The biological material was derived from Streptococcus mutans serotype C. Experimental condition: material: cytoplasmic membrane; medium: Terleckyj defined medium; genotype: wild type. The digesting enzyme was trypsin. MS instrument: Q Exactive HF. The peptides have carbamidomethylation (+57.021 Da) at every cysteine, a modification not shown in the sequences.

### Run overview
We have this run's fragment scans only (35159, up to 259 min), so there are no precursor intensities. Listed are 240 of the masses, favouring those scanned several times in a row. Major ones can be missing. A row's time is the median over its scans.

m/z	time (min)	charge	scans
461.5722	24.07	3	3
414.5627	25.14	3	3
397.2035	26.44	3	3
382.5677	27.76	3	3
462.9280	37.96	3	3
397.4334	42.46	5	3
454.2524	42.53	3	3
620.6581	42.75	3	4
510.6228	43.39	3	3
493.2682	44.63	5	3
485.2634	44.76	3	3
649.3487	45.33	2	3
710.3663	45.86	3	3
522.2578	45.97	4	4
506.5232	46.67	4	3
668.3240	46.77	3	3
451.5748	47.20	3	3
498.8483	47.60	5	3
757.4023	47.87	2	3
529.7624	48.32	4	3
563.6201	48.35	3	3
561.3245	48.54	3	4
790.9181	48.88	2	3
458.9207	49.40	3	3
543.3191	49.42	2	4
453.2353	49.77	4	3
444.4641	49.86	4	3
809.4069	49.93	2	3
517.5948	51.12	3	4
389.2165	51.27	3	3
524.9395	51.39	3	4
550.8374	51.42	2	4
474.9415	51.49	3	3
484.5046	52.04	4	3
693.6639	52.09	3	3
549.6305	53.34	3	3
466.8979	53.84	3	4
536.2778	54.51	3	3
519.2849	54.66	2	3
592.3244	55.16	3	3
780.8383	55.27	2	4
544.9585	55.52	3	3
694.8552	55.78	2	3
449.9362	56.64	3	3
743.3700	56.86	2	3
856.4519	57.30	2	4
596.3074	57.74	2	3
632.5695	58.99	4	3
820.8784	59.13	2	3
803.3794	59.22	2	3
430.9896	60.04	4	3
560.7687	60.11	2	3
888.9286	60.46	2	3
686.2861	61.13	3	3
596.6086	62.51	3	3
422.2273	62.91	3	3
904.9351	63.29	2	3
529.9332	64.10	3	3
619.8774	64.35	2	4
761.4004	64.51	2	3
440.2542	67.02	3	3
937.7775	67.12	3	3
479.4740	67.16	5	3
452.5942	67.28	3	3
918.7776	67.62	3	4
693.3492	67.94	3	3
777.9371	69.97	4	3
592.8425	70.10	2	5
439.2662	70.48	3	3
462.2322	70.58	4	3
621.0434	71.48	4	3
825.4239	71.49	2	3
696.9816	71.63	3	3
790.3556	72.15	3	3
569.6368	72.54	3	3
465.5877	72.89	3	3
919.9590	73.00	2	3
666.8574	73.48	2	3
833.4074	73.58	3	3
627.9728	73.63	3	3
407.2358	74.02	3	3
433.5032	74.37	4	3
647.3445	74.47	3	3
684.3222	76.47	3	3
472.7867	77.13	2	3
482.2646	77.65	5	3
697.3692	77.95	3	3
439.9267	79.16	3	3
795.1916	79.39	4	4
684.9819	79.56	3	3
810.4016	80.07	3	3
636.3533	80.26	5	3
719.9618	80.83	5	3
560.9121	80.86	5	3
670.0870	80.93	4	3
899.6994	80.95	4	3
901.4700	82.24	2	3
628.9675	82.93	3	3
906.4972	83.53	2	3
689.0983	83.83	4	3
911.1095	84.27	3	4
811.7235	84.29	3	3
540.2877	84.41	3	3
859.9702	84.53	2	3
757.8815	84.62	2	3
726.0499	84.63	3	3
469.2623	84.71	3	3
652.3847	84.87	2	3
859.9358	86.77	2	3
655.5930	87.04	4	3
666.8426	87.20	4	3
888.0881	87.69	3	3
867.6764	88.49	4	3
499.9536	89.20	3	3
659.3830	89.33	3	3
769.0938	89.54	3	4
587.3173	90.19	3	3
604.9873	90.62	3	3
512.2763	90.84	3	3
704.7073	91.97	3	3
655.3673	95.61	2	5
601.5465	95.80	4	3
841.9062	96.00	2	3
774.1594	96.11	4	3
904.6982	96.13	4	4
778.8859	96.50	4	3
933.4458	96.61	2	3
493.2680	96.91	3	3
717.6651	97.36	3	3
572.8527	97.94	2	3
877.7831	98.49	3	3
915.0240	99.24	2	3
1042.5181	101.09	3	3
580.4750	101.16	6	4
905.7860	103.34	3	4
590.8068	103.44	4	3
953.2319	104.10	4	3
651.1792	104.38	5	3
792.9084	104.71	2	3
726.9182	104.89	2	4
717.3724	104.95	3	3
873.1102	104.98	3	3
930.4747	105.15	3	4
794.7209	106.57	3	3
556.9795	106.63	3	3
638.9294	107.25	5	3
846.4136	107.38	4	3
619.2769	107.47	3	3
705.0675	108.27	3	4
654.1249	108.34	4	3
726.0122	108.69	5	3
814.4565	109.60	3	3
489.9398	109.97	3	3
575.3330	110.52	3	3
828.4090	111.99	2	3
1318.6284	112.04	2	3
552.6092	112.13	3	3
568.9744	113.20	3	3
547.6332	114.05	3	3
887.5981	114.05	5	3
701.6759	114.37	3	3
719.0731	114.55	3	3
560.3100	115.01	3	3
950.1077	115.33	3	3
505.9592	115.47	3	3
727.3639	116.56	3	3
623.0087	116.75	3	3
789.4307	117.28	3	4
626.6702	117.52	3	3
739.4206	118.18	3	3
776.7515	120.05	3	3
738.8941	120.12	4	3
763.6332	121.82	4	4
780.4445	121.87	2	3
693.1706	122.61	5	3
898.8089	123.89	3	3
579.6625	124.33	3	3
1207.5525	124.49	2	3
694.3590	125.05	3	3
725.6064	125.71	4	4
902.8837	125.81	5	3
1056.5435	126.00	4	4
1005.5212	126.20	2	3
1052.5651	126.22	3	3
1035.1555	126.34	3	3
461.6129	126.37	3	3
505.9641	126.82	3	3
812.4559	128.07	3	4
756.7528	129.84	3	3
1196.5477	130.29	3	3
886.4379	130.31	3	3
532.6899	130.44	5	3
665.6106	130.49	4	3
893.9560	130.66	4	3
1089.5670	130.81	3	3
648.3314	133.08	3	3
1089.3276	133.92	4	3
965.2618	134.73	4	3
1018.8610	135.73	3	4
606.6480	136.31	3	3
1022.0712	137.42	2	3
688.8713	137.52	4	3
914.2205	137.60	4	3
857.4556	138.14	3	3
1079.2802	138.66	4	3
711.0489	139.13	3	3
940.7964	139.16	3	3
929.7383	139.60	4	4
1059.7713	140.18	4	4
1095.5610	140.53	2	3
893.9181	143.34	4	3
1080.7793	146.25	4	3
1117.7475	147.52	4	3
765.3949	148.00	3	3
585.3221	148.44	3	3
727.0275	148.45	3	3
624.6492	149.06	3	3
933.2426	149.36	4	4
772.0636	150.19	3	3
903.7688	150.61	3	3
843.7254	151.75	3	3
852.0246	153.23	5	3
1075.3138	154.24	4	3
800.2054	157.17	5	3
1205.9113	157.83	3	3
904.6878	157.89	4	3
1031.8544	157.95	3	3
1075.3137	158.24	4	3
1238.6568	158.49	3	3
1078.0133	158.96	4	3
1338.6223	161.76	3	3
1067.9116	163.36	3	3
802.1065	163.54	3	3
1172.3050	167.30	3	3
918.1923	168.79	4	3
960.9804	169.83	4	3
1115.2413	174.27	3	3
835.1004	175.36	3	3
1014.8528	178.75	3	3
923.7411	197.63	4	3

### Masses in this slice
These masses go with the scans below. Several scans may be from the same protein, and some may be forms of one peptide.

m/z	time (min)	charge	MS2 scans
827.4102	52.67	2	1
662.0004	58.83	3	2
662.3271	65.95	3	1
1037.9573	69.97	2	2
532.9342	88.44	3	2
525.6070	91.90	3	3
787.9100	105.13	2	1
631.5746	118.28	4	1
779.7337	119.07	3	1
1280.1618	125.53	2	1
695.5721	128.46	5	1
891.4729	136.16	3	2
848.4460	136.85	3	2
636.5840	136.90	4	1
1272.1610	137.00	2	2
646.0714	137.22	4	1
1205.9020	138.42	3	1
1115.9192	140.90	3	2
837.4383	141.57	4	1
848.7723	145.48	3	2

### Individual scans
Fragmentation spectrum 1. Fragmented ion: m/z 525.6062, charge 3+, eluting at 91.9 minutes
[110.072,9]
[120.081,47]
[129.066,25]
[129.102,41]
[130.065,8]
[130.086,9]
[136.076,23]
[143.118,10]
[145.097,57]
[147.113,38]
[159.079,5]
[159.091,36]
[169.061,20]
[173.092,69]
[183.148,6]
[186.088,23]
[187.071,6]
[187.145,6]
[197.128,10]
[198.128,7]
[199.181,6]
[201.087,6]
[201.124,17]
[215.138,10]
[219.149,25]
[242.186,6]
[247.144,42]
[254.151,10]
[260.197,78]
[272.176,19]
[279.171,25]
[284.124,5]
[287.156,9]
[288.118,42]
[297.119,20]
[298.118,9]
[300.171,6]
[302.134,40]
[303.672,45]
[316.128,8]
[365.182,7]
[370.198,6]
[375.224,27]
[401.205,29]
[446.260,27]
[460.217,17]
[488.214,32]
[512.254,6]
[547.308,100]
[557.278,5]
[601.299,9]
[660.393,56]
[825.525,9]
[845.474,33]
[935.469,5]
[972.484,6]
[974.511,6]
Ion assignments:
y1+ +K 147.113
y2+ +L 260.197
y3+ +D 375.224
y4+ +A 446.260
y5+ +T 547.308
y6+ +I 660.393
y8+ +GQ 845.474
y9+ +E 974.511
b2+ +TA 173.092
b3+ +E 302.134
b4+ +W 488.214
b5+ +I 601.299
y1-H2O+ 129.102
y1-NH3+ 130.086
y2-H2O+ 242.186
b3-H2O+ 284.124
a2+ 145.097
a4+ 460.217
internal EG-H2O 169.061
internal GQ 186.088
internal EG 187.071
internal IT-CO 187.145
internal IT-H2O 197.128
internal AE 201.087
internal IT 215.138
internal WI-CO 272.176
internal TAD 288.118
internal EW-H2O 298.118
internal WI 300.171
internal EW 316.128
internal ITAD 401.205
Imm-W 159.091
ID: TAEWIEGQITADLK
Reliability: 0.99
From: Triosephosphate isomerase (tpiA, P72484)

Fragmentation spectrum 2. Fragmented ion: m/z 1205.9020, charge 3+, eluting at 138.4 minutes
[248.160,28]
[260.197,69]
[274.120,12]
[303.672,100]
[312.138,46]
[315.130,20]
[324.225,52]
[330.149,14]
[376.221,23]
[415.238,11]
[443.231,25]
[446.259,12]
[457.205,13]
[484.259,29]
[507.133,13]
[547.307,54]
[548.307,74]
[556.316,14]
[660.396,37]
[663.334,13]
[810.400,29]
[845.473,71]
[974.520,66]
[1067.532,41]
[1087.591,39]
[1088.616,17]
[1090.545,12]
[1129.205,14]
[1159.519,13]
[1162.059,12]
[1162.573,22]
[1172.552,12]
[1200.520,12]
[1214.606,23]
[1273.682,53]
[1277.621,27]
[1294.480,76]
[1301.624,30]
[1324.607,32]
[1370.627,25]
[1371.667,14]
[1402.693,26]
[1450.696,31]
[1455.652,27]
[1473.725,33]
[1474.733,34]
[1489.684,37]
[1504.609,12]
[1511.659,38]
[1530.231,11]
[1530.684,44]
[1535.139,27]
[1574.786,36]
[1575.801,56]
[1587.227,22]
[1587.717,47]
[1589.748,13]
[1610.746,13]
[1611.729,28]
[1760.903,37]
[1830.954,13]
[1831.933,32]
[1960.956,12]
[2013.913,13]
Ion assignments: no assignments
ID: not identified

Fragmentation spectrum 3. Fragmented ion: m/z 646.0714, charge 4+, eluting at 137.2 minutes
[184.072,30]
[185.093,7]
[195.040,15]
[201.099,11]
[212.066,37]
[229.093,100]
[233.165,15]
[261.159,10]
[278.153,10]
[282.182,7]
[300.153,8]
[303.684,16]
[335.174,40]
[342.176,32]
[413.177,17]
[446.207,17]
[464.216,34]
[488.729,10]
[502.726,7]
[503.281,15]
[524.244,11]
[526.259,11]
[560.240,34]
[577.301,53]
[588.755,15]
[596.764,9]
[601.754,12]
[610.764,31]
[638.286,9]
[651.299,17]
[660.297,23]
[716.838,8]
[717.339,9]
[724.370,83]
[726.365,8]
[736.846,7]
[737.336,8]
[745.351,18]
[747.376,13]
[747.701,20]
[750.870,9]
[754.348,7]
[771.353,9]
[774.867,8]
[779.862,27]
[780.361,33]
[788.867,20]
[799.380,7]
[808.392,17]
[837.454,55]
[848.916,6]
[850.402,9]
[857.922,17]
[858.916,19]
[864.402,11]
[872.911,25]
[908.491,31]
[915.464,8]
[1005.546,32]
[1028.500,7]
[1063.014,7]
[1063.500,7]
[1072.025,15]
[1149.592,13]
Ion assignments:
y2+ +MK 278.153
y3+ +G 335.174
y4+ +E 464.216
y5+ +L 577.301
y6+ +F 724.370
y7+ +L 837.454
y8+ +A 908.491
y9+ +P 1005.546
y9++ 503.281
y11+ +GS 1149.592
y15++ 808.392
y16++ +V 857.922
y19++ +NNL 1028.500
y20++ +S 1072.025
b2+ +NN 229.093
b3+ +I 342.176
b5+ +PS 526.259
b7+ +NN 754.348
y4-H2O+ 446.207
y15-H2O++ 799.380
y16-H2O++ 848.916
y20-H2O++ 1063.014
y20-NH3++ 1063.500
b2-NH3+ 212.066
b8-NH3+ 850.402
a2+ 201.099
internal PS 185.093
internal LF-CO 233.165
internal LF 261.159
internal PAL 282.182
internal LEG 300.153
internal PSNN 413.177
ID: NNIPSNNLVDTVIGSPALFLEGMK with a calcium ion in place of two protons (+37.947 Da) (unlocalised)
Reliability: 0.90
From: Triosephosphate isomerase (tpiA, P72484)

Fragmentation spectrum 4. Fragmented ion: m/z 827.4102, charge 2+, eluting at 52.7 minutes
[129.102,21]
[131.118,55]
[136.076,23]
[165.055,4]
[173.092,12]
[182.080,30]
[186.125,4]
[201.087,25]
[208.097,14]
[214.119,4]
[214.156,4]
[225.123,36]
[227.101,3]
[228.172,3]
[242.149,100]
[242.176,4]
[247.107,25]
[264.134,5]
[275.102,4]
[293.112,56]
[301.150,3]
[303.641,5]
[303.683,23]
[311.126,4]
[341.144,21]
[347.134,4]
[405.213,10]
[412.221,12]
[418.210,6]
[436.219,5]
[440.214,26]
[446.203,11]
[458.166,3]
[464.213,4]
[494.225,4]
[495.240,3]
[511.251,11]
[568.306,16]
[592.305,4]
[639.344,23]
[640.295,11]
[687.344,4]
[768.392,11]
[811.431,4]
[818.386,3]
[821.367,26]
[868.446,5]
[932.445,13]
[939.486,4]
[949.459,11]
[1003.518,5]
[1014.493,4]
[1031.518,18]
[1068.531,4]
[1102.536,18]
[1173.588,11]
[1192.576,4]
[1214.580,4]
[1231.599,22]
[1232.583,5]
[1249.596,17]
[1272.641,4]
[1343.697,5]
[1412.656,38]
Ion assignments:
y1+ +Y 182.080
y2+ +E 311.126
y7+ 821.367
y8+ +K 949.459
y11+ +GSV 1192.576
y12+ +G 1249.596
y13+ +Y 1412.656
b2+ +IQ 242.149
b3+ +Y 405.213
b11+ 1173.588
b12+ +V 1272.641
b13+ +A 1343.697
y2-H2O+ 293.112
y8-NH3+ 932.445
y9-NH3+ 1031.518
y12-H2O+ 1231.599
y12-NH3+ 1232.583
b2-NH3+ 225.123
b7-H2O+ 687.344
a2+ 214.156
internal AE-CO 173.092
internal NV-CO 186.125
internal AE 201.087
internal NV 214.119
internal PE 227.101
internal VK 228.172
internal GGSV 301.150
internal PEN 341.144
internal PENV 440.214
internal PENVA 511.251
internal PENVAE 640.295
Imm-Y 136.076
ID: IQYGGSVKPENVAEY
Reliability: 0.99
From: Triosephosphate isomerase (tpiA, P72484)

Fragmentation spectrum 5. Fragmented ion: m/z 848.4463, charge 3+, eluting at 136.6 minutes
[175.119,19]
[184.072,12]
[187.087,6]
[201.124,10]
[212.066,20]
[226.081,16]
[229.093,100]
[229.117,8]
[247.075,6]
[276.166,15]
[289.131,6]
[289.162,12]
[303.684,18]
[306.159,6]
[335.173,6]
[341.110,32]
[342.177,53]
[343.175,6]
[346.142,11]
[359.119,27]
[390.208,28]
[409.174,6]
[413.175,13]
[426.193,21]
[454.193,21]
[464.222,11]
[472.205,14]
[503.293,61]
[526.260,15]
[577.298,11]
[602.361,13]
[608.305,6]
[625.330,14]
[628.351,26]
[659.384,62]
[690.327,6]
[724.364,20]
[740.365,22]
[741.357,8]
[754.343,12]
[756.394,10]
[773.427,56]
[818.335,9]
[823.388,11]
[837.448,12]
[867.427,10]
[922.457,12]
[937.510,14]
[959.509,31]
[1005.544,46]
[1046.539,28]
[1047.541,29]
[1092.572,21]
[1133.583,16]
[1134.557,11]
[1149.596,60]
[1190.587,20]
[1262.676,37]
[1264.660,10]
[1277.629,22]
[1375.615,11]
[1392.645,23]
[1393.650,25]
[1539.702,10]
Compared with scan 3, this peptide measures about 37.94 Da lighter. The peaks in common include that scan's b7+, y3+, y4+, y5+, y6+, y7+, y9+ and y11+.
Ion assignments:
y3+ +GMK 335.173
y4+ +E 464.222
y5+ +L 577.298
y6+ +F 724.364
y7+ +L 837.448
y9+ +PA 1005.544
y10+ +S 1092.572
y11+ +G 1149.596
y12+ +I 1262.676
b2+ +NN 229.093
b3+ +I 342.177
b5+ +PS 526.260
b7+ +NN 754.343
b8+ +L 867.427
b2-NH3+ 212.066
internal PSNN 413.175
internal PSNNLV 625.330
ID: NNIPSNNLVDTVIGSPALFLEGMK
Reliability: 0.99
From: Triosephosphate isomerase (tpiA, P72484)

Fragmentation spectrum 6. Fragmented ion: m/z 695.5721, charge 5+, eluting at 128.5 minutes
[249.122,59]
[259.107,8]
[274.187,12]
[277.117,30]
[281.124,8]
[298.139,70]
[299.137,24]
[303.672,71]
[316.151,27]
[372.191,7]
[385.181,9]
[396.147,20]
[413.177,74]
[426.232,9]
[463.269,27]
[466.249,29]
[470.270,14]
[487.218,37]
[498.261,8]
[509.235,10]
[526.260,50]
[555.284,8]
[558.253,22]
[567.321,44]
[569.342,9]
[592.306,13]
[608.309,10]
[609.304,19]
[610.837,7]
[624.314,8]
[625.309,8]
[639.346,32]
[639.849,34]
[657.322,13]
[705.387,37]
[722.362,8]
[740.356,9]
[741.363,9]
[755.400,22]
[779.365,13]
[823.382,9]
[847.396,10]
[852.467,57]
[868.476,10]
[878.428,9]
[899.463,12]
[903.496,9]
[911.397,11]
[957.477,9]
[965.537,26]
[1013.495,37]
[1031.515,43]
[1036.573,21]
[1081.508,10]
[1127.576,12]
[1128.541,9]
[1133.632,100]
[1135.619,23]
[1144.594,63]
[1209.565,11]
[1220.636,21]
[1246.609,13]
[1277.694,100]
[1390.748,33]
Ion assignments:
y4+ 463.269
y5+ +E 592.306
y6+ +L 705.387
y7+ +F 852.467
y8+ +L 965.537
y9+ +A 1036.573
y10+ +P 1133.632
y10++ 567.321
y11++ +S 610.837
y12+ +G 1277.694
y12++ 639.346
y13+ +I 1390.748
b2+ +EF 277.117
b9+ 1031.515
b10+ +I 1144.594
b21++ 1127.576
b2-H2O+ 259.107
b3-H2O+ 372.191
b4-H2O+ 487.218
b5-H2O+ 558.253
b6-H2O+ 657.322
b8-H2O+ 899.463
b9-H2O+ 1013.495
b24-NH3++ 1246.609
a2+ 249.122
internal VDT-H2O 298.139
internal VDT 316.151
internal PSNN 413.177
internal KNNI 470.270
internal PSNNL 526.260
y12++ isotope 639.849
ID: EFIDAVKNNIPSNNLVDTVIGSPALFLEGMKK
Reliability: 0.90
From: Triosephosphate isomerase (tpiA, P72484)

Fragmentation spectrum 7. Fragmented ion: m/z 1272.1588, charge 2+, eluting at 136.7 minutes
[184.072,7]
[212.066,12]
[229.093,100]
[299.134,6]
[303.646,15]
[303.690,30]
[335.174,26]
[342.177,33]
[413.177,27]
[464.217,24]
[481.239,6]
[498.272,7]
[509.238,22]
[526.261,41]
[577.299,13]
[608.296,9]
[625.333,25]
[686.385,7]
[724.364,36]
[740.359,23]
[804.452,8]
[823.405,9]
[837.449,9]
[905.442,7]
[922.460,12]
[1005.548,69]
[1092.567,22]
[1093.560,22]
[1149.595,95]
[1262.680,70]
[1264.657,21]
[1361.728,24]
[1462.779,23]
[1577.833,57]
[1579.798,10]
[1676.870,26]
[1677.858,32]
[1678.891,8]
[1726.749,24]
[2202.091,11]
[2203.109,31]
The same neutral mass as scan 5, at another charge and at about the same time. The peaks in common include scan 5's y4+, y5+, y6+, y7+, y9+, y10+, y11+ and y12+.
Ion assignments:
y3+ +GMK 335.174
y4+ +E 464.217
y5+ +L 577.299
y6+ +F 724.364
y7+ +L 837.449
y9+ +PA 1005.548
y10+ +S 1092.567
y11+ +G 1149.595
y12+ +I 1262.680
y13+ +V 1361.728
y14+ +T 1462.779
y15+ +D 1577.833
y16+ +V 1676.870
b2+ +NN 229.093
b3+ +I 342.177
b5+ +PS 526.261
b2-NH3+ 212.066
b5-NH3+ 509.238
internal PSN 299.134
internal PSNN 413.177
internal PSNNLV 625.333
ID: NNIPSNNLVDTVIGSPALFLEGMK
Reliability: 0.99
From: Triosephosphate isomerase (tpiA, P72484)

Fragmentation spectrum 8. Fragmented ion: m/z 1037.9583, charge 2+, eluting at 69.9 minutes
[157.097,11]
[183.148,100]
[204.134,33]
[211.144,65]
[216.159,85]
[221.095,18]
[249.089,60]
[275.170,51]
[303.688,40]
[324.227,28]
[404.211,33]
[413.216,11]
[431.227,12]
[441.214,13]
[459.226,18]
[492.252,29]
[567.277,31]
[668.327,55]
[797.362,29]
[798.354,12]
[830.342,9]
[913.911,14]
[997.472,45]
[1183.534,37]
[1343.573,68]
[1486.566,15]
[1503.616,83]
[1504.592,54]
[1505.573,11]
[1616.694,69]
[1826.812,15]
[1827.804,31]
Ion assignments:
y2+ +GK 204.134
y3+ +A 275.170
y4+ +E 404.211
y5+ +Y 567.277
y6+ +T 668.327
y7+ +E 797.362
y9+ +SL 997.472
y11+ +GE 1183.534
y12+ +C 1343.573
y13+ +C 1503.616
y14+ +L 1616.694
y16+ +PI 1826.812
y16++ 913.911
b2+ +M[+15.9949]T 249.089
b4+ +PI 459.226
y13-NH3+ 1486.566
b4-H2O+ 441.214
a2+ 221.095
internal PI-CO 183.148
internal PI 211.144
internal PIL 324.227
y16+ isotope 1827.804
ID: M[+15.9949]TPILCCGESLETYEAGK
Reliability: 0.99
From: Triosephosphate isomerase (tpiA, P72484)

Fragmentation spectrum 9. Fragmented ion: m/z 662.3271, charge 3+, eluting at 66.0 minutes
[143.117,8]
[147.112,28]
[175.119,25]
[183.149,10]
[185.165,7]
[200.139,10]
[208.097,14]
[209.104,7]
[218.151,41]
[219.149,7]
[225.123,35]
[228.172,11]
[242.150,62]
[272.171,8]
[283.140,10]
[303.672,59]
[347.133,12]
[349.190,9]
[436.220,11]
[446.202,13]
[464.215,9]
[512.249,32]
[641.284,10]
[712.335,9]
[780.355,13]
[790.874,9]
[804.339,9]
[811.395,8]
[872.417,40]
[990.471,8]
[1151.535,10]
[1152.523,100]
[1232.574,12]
Ion assignments:
y1+ +K 147.112
y2+ +A 218.151
y3+ +M 349.190
y4+ +Y 512.249
y5+ +E 641.284
y6+ +A 712.335
y7+ +V 811.395
y10+ +PEN[+0.9840] 1152.523
y15++ 790.874
y16++ +Y 872.417
b2+ +IQ 242.150
y2-H2O+ 200.139
b2-NH3+ 225.123
internal VK 228.172
ID: IQYGGSVKPEN[+0.9840]VAEYMAK
Reliability: 0.95
From: Triosephosphate isomerase (tpiA, P72484)

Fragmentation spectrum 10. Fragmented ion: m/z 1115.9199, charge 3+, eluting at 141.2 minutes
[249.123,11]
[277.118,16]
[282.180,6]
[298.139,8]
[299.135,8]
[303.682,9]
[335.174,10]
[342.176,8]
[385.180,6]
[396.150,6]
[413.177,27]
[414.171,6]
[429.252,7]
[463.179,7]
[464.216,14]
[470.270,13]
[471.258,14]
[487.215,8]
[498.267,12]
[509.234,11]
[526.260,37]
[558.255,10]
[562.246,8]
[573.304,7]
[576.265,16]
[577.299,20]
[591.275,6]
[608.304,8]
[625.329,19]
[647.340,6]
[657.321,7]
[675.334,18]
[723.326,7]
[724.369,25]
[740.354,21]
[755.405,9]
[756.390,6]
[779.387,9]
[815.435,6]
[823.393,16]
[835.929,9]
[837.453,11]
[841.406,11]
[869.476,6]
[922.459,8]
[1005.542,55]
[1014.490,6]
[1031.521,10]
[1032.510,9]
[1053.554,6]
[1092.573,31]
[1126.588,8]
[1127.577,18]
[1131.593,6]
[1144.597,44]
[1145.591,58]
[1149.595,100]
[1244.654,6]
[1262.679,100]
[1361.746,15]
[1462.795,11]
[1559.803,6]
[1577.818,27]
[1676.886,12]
Relative to scan 6, this peptide measures about 128.09 Da lighter. Shared peaks include scan 6's b2+, b9+, b10+ and b21++. Moved by the same mass: scan 6's y4+ to 335.174 (y3+ here), y5+ to 464.216 (y4+ here), y6+ to 577.299 (y5+ here), y7+ to 724.369 (y6+ here), y8+ to 837.453 (y7+ here).
Ion assignments:
y3+ +GMK 335.174
y4+ +E 464.216
y5+ +L 577.299
y6+ +F 724.369
y7+ +L 837.453
y9+ +PA 1005.542
y10+ +S 1092.573
y11+ +G 1149.595
y12+ +I 1262.679
y13+ +V 1361.746
y14+ +T 1462.795
y15+ +D 1577.818
y16+ +V 1676.886
b2+ +EF 277.118
b5+ +IDA 576.265
b6+ +V 675.334
b9+ +KNN 1031.521
b10+ +I 1144.597
b21++ 1127.577
y11-H2O+ 1131.593
y15-H2O+ 1559.803
b4-H2O+ 487.215
b5-H2O+ 558.255
b6-H2O+ 657.321
b9-NH3+ 1014.490
b10-H2O+ 1126.588
a2+ 249.123
a6+ 647.340
internal PAL 282.180
internal PSN 299.135
internal NNI 342.176
internal PSNN 413.177
internal KNNI 470.270
internal PSNNL 526.260
internal PSNNLV 625.329
b10+ isotope 1145.591
ID: EFIDAVKNNIPSNNLVDTVIGSPALFLEGMK
Reliability: 0.99
From: Triosephosphate isomerase (tpiA, P72484)

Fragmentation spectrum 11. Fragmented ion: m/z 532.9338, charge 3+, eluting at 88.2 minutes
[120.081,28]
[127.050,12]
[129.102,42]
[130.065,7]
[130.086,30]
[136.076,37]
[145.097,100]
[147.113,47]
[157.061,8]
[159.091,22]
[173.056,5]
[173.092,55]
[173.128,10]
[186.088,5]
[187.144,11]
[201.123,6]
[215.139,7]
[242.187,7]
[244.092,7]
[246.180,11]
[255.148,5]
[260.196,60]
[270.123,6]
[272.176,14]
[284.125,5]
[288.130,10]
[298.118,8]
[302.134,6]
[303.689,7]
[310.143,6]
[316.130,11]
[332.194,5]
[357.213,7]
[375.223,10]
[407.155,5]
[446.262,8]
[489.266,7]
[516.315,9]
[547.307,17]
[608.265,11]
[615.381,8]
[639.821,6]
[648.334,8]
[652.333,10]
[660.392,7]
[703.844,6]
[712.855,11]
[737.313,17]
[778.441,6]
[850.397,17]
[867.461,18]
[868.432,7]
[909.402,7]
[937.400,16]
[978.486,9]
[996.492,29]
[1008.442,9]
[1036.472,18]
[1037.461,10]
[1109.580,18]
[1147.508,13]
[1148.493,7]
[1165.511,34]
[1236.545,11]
Against scan 1, the neutral mass is about 21.98 Da heavier. Recurring here: scan 1's b2+, b3+, y1+, y2+, y3+, y4+, y5+ and y6+. Moved by the same mass: scan 1's y9+ to 996.492.
Ion assignments:
y1+ +K 147.113
y2+ +L 260.196
y3+ +D 375.223
y4+ +A 446.262
y5+ +T 547.307
y6+ +I 660.392
y9+ +E[+21.9819]GQ 996.492
y10+ +I 1109.580
y11++ +W 648.334
y12++ +E 712.855
b2+ +TA 173.092
b3+ +E 302.134
b8+ 937.400
y1-H2O+ 129.102
y1-NH3+ 130.086
y2-H2O+ 242.187
y3-H2O+ 357.213
y9-H2O+ 978.486
y11-NH3++ 639.821
y12-H2O++ 703.844
b3-H2O+ 284.125
a2+ 145.097
a8+ 909.402
internal GQ 186.088
internal IT-CO 187.144
internal IT 215.139
internal EW-H2O 298.118
internal EW 316.130
Imm-W 159.091
ID: TAEWIEGQITADLK and a sodium ion in place of a proton (+21.982 Da), position not fixed by the fragments
Reliability: 0.90
From: Triosephosphate isomerase (tpiA, P72484)

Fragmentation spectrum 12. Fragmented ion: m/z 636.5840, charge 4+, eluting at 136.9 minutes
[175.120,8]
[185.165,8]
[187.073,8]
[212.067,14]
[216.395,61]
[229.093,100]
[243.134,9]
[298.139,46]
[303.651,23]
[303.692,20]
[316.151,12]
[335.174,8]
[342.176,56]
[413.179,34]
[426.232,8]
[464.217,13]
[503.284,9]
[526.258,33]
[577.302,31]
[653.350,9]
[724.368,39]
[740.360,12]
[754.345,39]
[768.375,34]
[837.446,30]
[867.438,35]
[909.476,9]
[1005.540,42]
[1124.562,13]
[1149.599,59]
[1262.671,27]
The same neutral mass as scan 7, in a different charge state and at about the same time. Recurring here: scan 7's y3+, y4+, y5+, y6+, y7+, y9+, y11+ and y12+.
Ion assignments:
y3+ +GMK 335.174
y4+ +E 464.217
y5+ +L 577.302
y6+ +F 724.368
y7+ +L 837.446
y9+ +PA 1005.540
y9++ 503.284
y11+ +GS 1149.599
y12+ +I 1262.671
b2+ +NN 229.093
b3+ +I 342.176
b5+ +PS 526.258
b7+ +NN 754.345
b8+ +L 867.438
b2-NH3+ 212.067
internal EG 187.073
internal LE 243.134
internal VDT-H2O 298.139
internal VDT 316.151
internal PSNN 413.179
ID: NNIPSNNLVDTVIGSPALFLEGMK
Reliability: 0.99
From: Triosephosphate isomerase (tpiA, P72484)

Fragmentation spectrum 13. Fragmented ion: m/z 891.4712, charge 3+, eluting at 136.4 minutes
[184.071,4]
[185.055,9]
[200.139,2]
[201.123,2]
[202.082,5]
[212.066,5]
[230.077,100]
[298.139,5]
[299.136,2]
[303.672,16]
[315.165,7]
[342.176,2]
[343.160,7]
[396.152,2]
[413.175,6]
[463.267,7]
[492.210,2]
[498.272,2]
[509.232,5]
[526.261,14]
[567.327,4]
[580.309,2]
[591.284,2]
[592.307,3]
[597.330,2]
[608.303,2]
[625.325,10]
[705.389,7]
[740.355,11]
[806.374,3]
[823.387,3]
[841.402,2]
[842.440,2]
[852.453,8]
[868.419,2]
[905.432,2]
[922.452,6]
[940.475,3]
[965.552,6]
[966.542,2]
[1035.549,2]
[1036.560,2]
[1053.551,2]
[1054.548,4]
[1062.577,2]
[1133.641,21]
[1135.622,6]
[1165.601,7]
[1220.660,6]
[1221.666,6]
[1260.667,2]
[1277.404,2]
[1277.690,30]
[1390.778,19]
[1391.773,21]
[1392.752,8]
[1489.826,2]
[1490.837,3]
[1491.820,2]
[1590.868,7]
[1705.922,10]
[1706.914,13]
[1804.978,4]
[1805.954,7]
Compared with scan 6, the neutral mass is about 801.43 Da lighter. Shared peaks include scan 6's y5+, y6+, y7+, y8+, y10+, y10++, y12+ and y13+. Moved by the same mass: that scan's b9+ to 230.077 (b2+ here), b10+ to 343.160 (b3+ here).
Ion assignments:
y4+ 463.267
y5+ +E 592.307
y6+ +L 705.389
y7+ +F 852.453
y8+ +L 965.552
y10+ +PA 1133.641
y10++ 567.327
y11+ +S 1220.660
y12+ +G 1277.690
y13+ +I 1390.778
y14+ +V 1489.826
y15+ +T 1590.868
y16+ +D 1705.922
y17+ +V 1804.978
b2+ +NN[+0.9840] 230.077
b3+ +I 343.160
b8+ 868.419
y12-NH3+ 1260.667
b2-H2O+ 212.066
b5-H2O+ 509.232
a2+ 202.082
a3+ 315.165
internal TV 201.123
internal PSN 299.136
internal NNL 342.176
internal PSNN 413.175
internal PSNNL 526.261
internal PSNNLV 625.325
y11+ isotope 1221.666
y13+ isotope 1391.773
y14+ isotope 1490.837
y16+ isotope 1706.914
ID: NN[+0.9840]IPSNNLVDTVIGSPALFLEGMKK
Reliability: 0.55
Runners-up: N[+0.9840]NIPSNNLVDTVIGSPALFLEGMKK [0.45]
From: Triosephosphate isomerase (tpiA, P72484)

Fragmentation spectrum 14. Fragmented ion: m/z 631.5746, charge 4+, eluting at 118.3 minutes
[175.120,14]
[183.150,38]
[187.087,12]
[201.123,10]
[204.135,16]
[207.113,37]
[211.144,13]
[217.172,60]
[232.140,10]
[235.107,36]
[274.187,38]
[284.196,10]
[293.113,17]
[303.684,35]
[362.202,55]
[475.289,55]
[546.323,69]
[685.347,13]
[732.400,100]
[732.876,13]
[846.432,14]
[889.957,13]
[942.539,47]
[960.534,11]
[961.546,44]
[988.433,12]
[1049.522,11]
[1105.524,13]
Ion assignments:
y2+ +GK 204.135
y4+ +GT 362.202
y5+ +I 475.289
y6+ +A 546.323
y7+ +W 732.400
y9+ +PI 942.539
b7+ 685.347
b11+ 1105.524
b10-H2O+ 988.433
internal PI-CO 183.150
internal LS 201.123
internal AY-CO 207.113
internal PI 211.144
internal AY 235.107
internal VIA 284.196
internal YE 293.113
ID: GLSAEQVSSM[+15.9949]VIAYEPIWAIGTGK
Reliability: 0.90
From: Triosephosphate isomerase (tpiA, P72484)

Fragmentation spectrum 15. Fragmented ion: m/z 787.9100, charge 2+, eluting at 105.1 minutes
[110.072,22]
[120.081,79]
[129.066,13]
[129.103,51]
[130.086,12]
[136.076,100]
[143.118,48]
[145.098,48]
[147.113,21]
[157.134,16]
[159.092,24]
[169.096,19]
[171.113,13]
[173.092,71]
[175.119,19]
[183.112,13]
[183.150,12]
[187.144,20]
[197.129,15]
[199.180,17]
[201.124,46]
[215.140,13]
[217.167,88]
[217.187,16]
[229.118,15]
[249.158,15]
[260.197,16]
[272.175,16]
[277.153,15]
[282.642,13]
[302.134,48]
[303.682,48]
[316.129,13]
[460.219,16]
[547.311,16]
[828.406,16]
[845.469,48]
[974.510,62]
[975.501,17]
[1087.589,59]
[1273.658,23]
Same neutral mass as scan 1, in a different charge state, but 13 min later. Recurring here: scan 1's b2+, b3+, y1+, y2+, y5+, y8+ and y9+.
Ion assignments:
y1+ +K 147.113
y2+ +L 260.197
y5+ +TAD 547.311
y8+ +GQI 845.469
y9+ +E 974.510
y10+ +I 1087.589
y11+ +W 1273.658
b2+ +TA 173.092
b3+ +E 302.134
y1-H2O+ 129.103
y1-NH3+ 130.086
a2+ 145.098
Imm-W 159.092
ID: TAEWIEGQITADLK
Reliability: 0.99
From: Triosephosphate isomerase (tpiA, P72484)

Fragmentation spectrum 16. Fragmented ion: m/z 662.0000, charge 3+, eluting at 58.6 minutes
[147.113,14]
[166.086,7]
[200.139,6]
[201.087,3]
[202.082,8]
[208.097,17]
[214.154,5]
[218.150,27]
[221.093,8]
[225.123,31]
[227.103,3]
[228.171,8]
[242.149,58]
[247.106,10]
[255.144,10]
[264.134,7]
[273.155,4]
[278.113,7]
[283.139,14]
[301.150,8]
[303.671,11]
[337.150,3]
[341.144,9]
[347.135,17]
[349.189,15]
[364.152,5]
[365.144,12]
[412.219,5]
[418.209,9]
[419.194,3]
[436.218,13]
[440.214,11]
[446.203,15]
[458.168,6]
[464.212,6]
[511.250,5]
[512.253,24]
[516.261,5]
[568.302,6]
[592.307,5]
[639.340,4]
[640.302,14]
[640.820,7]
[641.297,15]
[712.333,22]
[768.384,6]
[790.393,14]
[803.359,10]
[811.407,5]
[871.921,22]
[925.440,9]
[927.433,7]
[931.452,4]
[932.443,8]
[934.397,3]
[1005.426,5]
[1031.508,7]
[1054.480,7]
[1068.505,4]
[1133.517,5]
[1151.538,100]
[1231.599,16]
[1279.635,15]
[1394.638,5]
Against scan 9, this peptide measures about 0.98 Da lighter. Shared peaks include scan 9's b2+, y1+, y2+, y3+, y4+, y5+, y6+ and y7+. Shifted by that mass, divided by the ion's charge: that scan's y10+ to 1151.538, y15++ to 790.393, y16++ to 871.921.
Ion assignments:
y1+ +K 147.113
y2+ +A 218.150
y3+ +M 349.189
y4+ +Y 512.253
y5+ +E 641.297
y6+ +A 712.333
y7+ +V 811.407
y8+ +N 925.440
y9+ +E 1054.480
y10+ +P 1151.538
y11+ +K 1279.635
y15++ 790.393
y16++ +Y 871.921
b2+ +IQ 242.149
y2-H2O+ 200.139
y10-H2O+ 1133.517
y17-NH3++ 927.433
b2-NH3+ 225.123
a2+ 214.154
internal AE 201.087
internal GGS 202.082
internal YG 221.093
internal PE 227.103
internal VK 228.171
internal YGG 278.113
internal GGSV 301.150
internal PEN 341.144
internal AEY 364.152
internal YGGS 365.144
internal PENV 440.214
internal PENVA 511.250
ID: IQYGGSVKPENVAEYMAK
Reliability: 0.99
From: Triosephosphate isomerase (tpiA, P72484)

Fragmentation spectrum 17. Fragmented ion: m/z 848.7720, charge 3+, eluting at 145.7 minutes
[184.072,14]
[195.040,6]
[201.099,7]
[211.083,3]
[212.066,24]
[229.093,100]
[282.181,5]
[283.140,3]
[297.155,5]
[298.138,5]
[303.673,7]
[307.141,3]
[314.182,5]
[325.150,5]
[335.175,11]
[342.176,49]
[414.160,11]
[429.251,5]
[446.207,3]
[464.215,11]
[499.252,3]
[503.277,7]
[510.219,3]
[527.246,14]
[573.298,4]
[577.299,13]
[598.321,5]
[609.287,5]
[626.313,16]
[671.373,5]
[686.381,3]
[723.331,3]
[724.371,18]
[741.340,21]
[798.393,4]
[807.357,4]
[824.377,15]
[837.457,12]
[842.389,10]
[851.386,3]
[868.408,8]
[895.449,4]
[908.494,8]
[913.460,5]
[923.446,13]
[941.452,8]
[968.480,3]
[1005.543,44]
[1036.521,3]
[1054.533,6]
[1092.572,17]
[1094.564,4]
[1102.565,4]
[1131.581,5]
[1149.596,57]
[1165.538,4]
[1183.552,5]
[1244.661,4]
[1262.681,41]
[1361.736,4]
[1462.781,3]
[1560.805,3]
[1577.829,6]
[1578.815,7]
Ion assignments:
y3+ +GMK 335.175
y4+ +E 464.215
y5+ +L 577.299
y6+ +F 724.371
y7+ +L 837.457
y8+ +A 908.494
y9+ +P 1005.543
y9++ 503.277
y10+ +S 1092.572
y11+ +G 1149.596
y12+ +I 1262.681
y13+ +V 1361.736
y14+ +T 1462.781
y15+ +D 1577.829
b2+ +NN 229.093
b3+ +I 342.176
b8+ 868.408
b11+ +VDT 1183.552
y4-H2O+ 446.207
y11-H2O+ 1131.581
y12-H2O+ 1244.661
y15-NH3+ 1560.805
b2-H2O+ 211.083
b2-NH3+ 212.066
b3-NH3+ 325.150
b8-NH3+ 851.386
b11-H2O+ 1165.538
a2+ 201.099
a3+ 314.182
internal PAL 282.181
internal PSN[+0.9840]N 414.160
internal PALF 429.251
internal PSN[+0.9840]NL 527.246
internal PSN[+0.9840]NLV 626.313
internal PALFLE 671.373
ID: NNIPSN[+0.9840]NLVDTVIGSPALFLEGMK
Reliability: 0.45
Runners-up: NNIPSNN[+0.9840]LVDTVIGSPALFLEGMK [0.25]
From: Triosephosphate isomerase (tpiA, P72484), if the peptide is right

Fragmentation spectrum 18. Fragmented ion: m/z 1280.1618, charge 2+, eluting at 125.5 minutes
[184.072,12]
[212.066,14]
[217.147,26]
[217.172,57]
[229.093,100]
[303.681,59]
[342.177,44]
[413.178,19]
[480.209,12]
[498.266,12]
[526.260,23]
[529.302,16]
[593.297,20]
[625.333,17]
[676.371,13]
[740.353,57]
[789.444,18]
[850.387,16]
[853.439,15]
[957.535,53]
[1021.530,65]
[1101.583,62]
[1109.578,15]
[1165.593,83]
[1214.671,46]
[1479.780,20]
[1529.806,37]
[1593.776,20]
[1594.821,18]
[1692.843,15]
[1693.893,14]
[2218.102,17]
Compared with scan 5, the neutral mass is about 15.99 Da heavier. The peaks in common include that scan's b2+, b3+ and b5+. Moved by the same mass: scan 5's y4+ to 480.209, y5+ to 593.297, y6+ to 740.353, y7+ to 853.439, y9+ to 1021.530.
Ion assignments:
y4+ 480.209
y5+ +L 593.297
y6+ +F 740.353
y7+ +L 853.439
y9+ +PA 1021.530
y11+ +GS 1165.593
y21+ 2218.102
y21++ 1109.578
b2+ +NN 229.093
b3+ +I 342.177
b5+ +PS 526.260
y7-CH4SO+ 789.444
y9-CH4SO+ 957.535
y11-CH4SO+ 1101.583
y12-CH4SO+ 1214.671
b2-NH3+ 212.066
a5+ 498.266
internal PSNN 413.178
internal PSNNLV 625.333
ID: NNIPSNNLVDTVIGSPALFLEGM[+15.9949]K
Reliability: 0.90
From: Triosephosphate isomerase (tpiA, P72484)

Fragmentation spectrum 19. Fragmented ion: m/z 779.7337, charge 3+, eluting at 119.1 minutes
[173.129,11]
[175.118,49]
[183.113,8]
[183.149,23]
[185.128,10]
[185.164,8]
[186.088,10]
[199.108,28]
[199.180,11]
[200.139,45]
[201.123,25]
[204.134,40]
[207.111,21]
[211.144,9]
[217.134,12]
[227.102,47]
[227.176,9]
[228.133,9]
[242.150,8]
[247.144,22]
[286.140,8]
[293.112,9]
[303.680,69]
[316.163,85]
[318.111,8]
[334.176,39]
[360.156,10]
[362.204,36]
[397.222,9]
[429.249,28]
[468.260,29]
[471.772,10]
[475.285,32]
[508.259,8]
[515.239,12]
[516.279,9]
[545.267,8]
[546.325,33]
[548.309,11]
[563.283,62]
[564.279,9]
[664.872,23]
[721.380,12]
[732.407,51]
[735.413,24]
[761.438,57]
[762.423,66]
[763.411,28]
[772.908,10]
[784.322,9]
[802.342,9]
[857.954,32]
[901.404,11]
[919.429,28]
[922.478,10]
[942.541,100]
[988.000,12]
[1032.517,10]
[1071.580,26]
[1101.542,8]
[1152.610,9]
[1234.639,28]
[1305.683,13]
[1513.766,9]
Compared with scan 14, the neutral mass is about 186.09 Da lighter. The peaks in common include that scan's y2+, y4+, y5+, y6+, y7+ and y9+. Shifted by that mass: that scan's b11+ to 919.429 (b9+ here).
Ion assignments:
y2+ +GK 204.134
y4+ +GT 362.204
y5+ +I 475.285
y6+ +A 546.325
y7+ +W 732.407
y9+ +PI 942.541
y9++ 471.772
y10+ +E 1071.580
y11+ +Y 1234.639
y12+ +A 1305.683
b5+ 515.239
b9+ 919.429
b10+ +I 1032.517
b8-H2O+ 802.342
b9-H2O+ 901.404
internal AIG 242.150
internal PIW 397.222
internal PIWA 468.260
ID: SAEQVSSMVIAYEPIWAIGTGK
Reliability: 0.99
From: Triosephosphate isomerase (tpiA, P72484)

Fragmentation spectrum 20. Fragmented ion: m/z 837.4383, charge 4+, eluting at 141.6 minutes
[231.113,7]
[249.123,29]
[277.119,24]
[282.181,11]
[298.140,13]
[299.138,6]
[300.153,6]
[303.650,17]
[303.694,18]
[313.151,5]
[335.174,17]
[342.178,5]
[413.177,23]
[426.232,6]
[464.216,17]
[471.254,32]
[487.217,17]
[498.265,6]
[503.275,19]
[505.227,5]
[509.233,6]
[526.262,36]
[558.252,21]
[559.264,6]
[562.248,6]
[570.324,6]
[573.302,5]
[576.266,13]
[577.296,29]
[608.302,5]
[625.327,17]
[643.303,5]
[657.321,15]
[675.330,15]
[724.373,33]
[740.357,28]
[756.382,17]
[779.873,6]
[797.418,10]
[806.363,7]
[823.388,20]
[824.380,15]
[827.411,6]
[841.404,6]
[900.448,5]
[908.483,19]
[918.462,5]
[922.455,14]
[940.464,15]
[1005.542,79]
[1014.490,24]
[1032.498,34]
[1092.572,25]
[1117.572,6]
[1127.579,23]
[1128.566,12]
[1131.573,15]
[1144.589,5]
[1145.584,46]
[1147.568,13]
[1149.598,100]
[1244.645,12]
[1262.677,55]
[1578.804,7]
Compared with scan 10, the neutral mass is about 0.99 Da heavier. Shared peaks include scan 10's y3+, y4+, y5+, y6+, y9+, y10+, y11+ and y12+. Shifted by that mass: scan 10's b9+ to 1032.498, b10+ to 1145.584.
Ion assignments:
y3+ +GMK 335.174
y4+ +E 464.216
y5+ +L 577.296
y6+ +F 724.373
y8+ +AL 908.483
y9+ +P 1005.542
y9++ 503.275
y10+ +S 1092.572
y11+ +G 1149.598
y12+ +I 1262.677
b2+ +EF 277.119
b4+ +ID 505.227
b5+ +A 576.266
b6+ +V 675.330
b8+ +KN[+0.9840] 918.462
b9+ +N 1032.498
b10+ +I 1145.584
b10++ 573.302
y11-H2O+ 1131.573
b4-H2O+ 487.217
b5-H2O+ 558.252
b6-H2O+ 657.321
b8-H2O+ 900.448
b9-H2O+ 1014.490
b10-H2O+ 1127.579
b10-NH3+ 1128.566
b15-NH3++ 827.411
a2+ 249.123
internal PAL 282.181
internal IDA 300.153
internal GSPA 313.151
internal NNL 342.178
internal PSNN 413.177
internal KN[+0.9840]NI 471.254
internal PSNNL 526.262
internal PSNNLV 625.327
ID: EFIDAVKN[+0.9840]NIPSNNLVDTVIGSPALFLEGMK
Reliability: 0.95
From: Triosephosphate isomerase (tpiA, P72484)

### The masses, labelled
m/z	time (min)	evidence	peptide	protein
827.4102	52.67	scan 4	IQYGGSVKPENVAEY	tpiA
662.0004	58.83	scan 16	IQYGGSVKPENVAEYMAK	tpiA
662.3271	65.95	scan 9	IQYGGSVKPEN[+0.9840]VAEYMAK	tpiA
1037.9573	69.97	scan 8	M[+15.9949]TPILCCGESLETYEAGK	tpiA
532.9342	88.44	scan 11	TAEWIEGQITADLK plus a sodium ion in place of a proton (+21.982 Da), site not determined	tpiA
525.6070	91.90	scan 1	TAEWIEGQITADLK	tpiA
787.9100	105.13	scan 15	TAEWIEGQITADLK	tpiA
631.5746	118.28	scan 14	GLSAEQVSSM[+15.9949]VIAYEPIWAIGTGK	tpiA
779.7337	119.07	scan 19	SAEQVSSMVIAYEPIWAIGTGK	tpiA
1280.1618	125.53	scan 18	NNIPSNNLVDTVIGSPALFLEGM[+15.9949]K	tpiA
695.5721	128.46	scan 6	EFIDAVKNNIPSNNLVDTVIGSPALFLEGMKK	tpiA
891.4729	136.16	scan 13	NN[+0.9840]IPSNNLVDTVIGSPALFLEGMKK (site uncertain)	tpiA
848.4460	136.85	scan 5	NNIPSNNLVDTVIGSPALFLEGMK	tpiA
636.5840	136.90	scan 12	NNIPSNNLVDTVIGSPALFLEGMK	tpiA
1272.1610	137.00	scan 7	NNIPSNNLVDTVIGSPALFLEGMK	tpiA
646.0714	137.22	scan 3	NNIPSNNLVDTVIGSPALFLEGMK plus a calcium ion in place of two protons (+37.947 Da), site not determined	tpiA
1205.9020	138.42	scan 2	not assigned	-
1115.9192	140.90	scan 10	EFIDAVKNNIPSNNLVDTVIGSPALFLEGMK	tpiA
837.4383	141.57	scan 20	EFIDAVKN[+0.9840]NIPSNNLVDTVIGSPALFLEGMK	tpiA
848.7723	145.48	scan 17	NNIPSN[+0.9840]NLVDTVIGSPALFLEGMK (only a guess)	tpiA, if the peptide is right

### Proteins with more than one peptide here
- Scans 1, 3, 4, 5, 6, 7, 8, 9, 10, 11, 12, 13, 14, 15, 16, 18, 19 and 20: 10 peptides of Triosephosphate isomerase (tpiA, P72484). These scans cover residues 22-53, 122-177 and 209-226 of its 252 residues. Scan 17 may belong here too.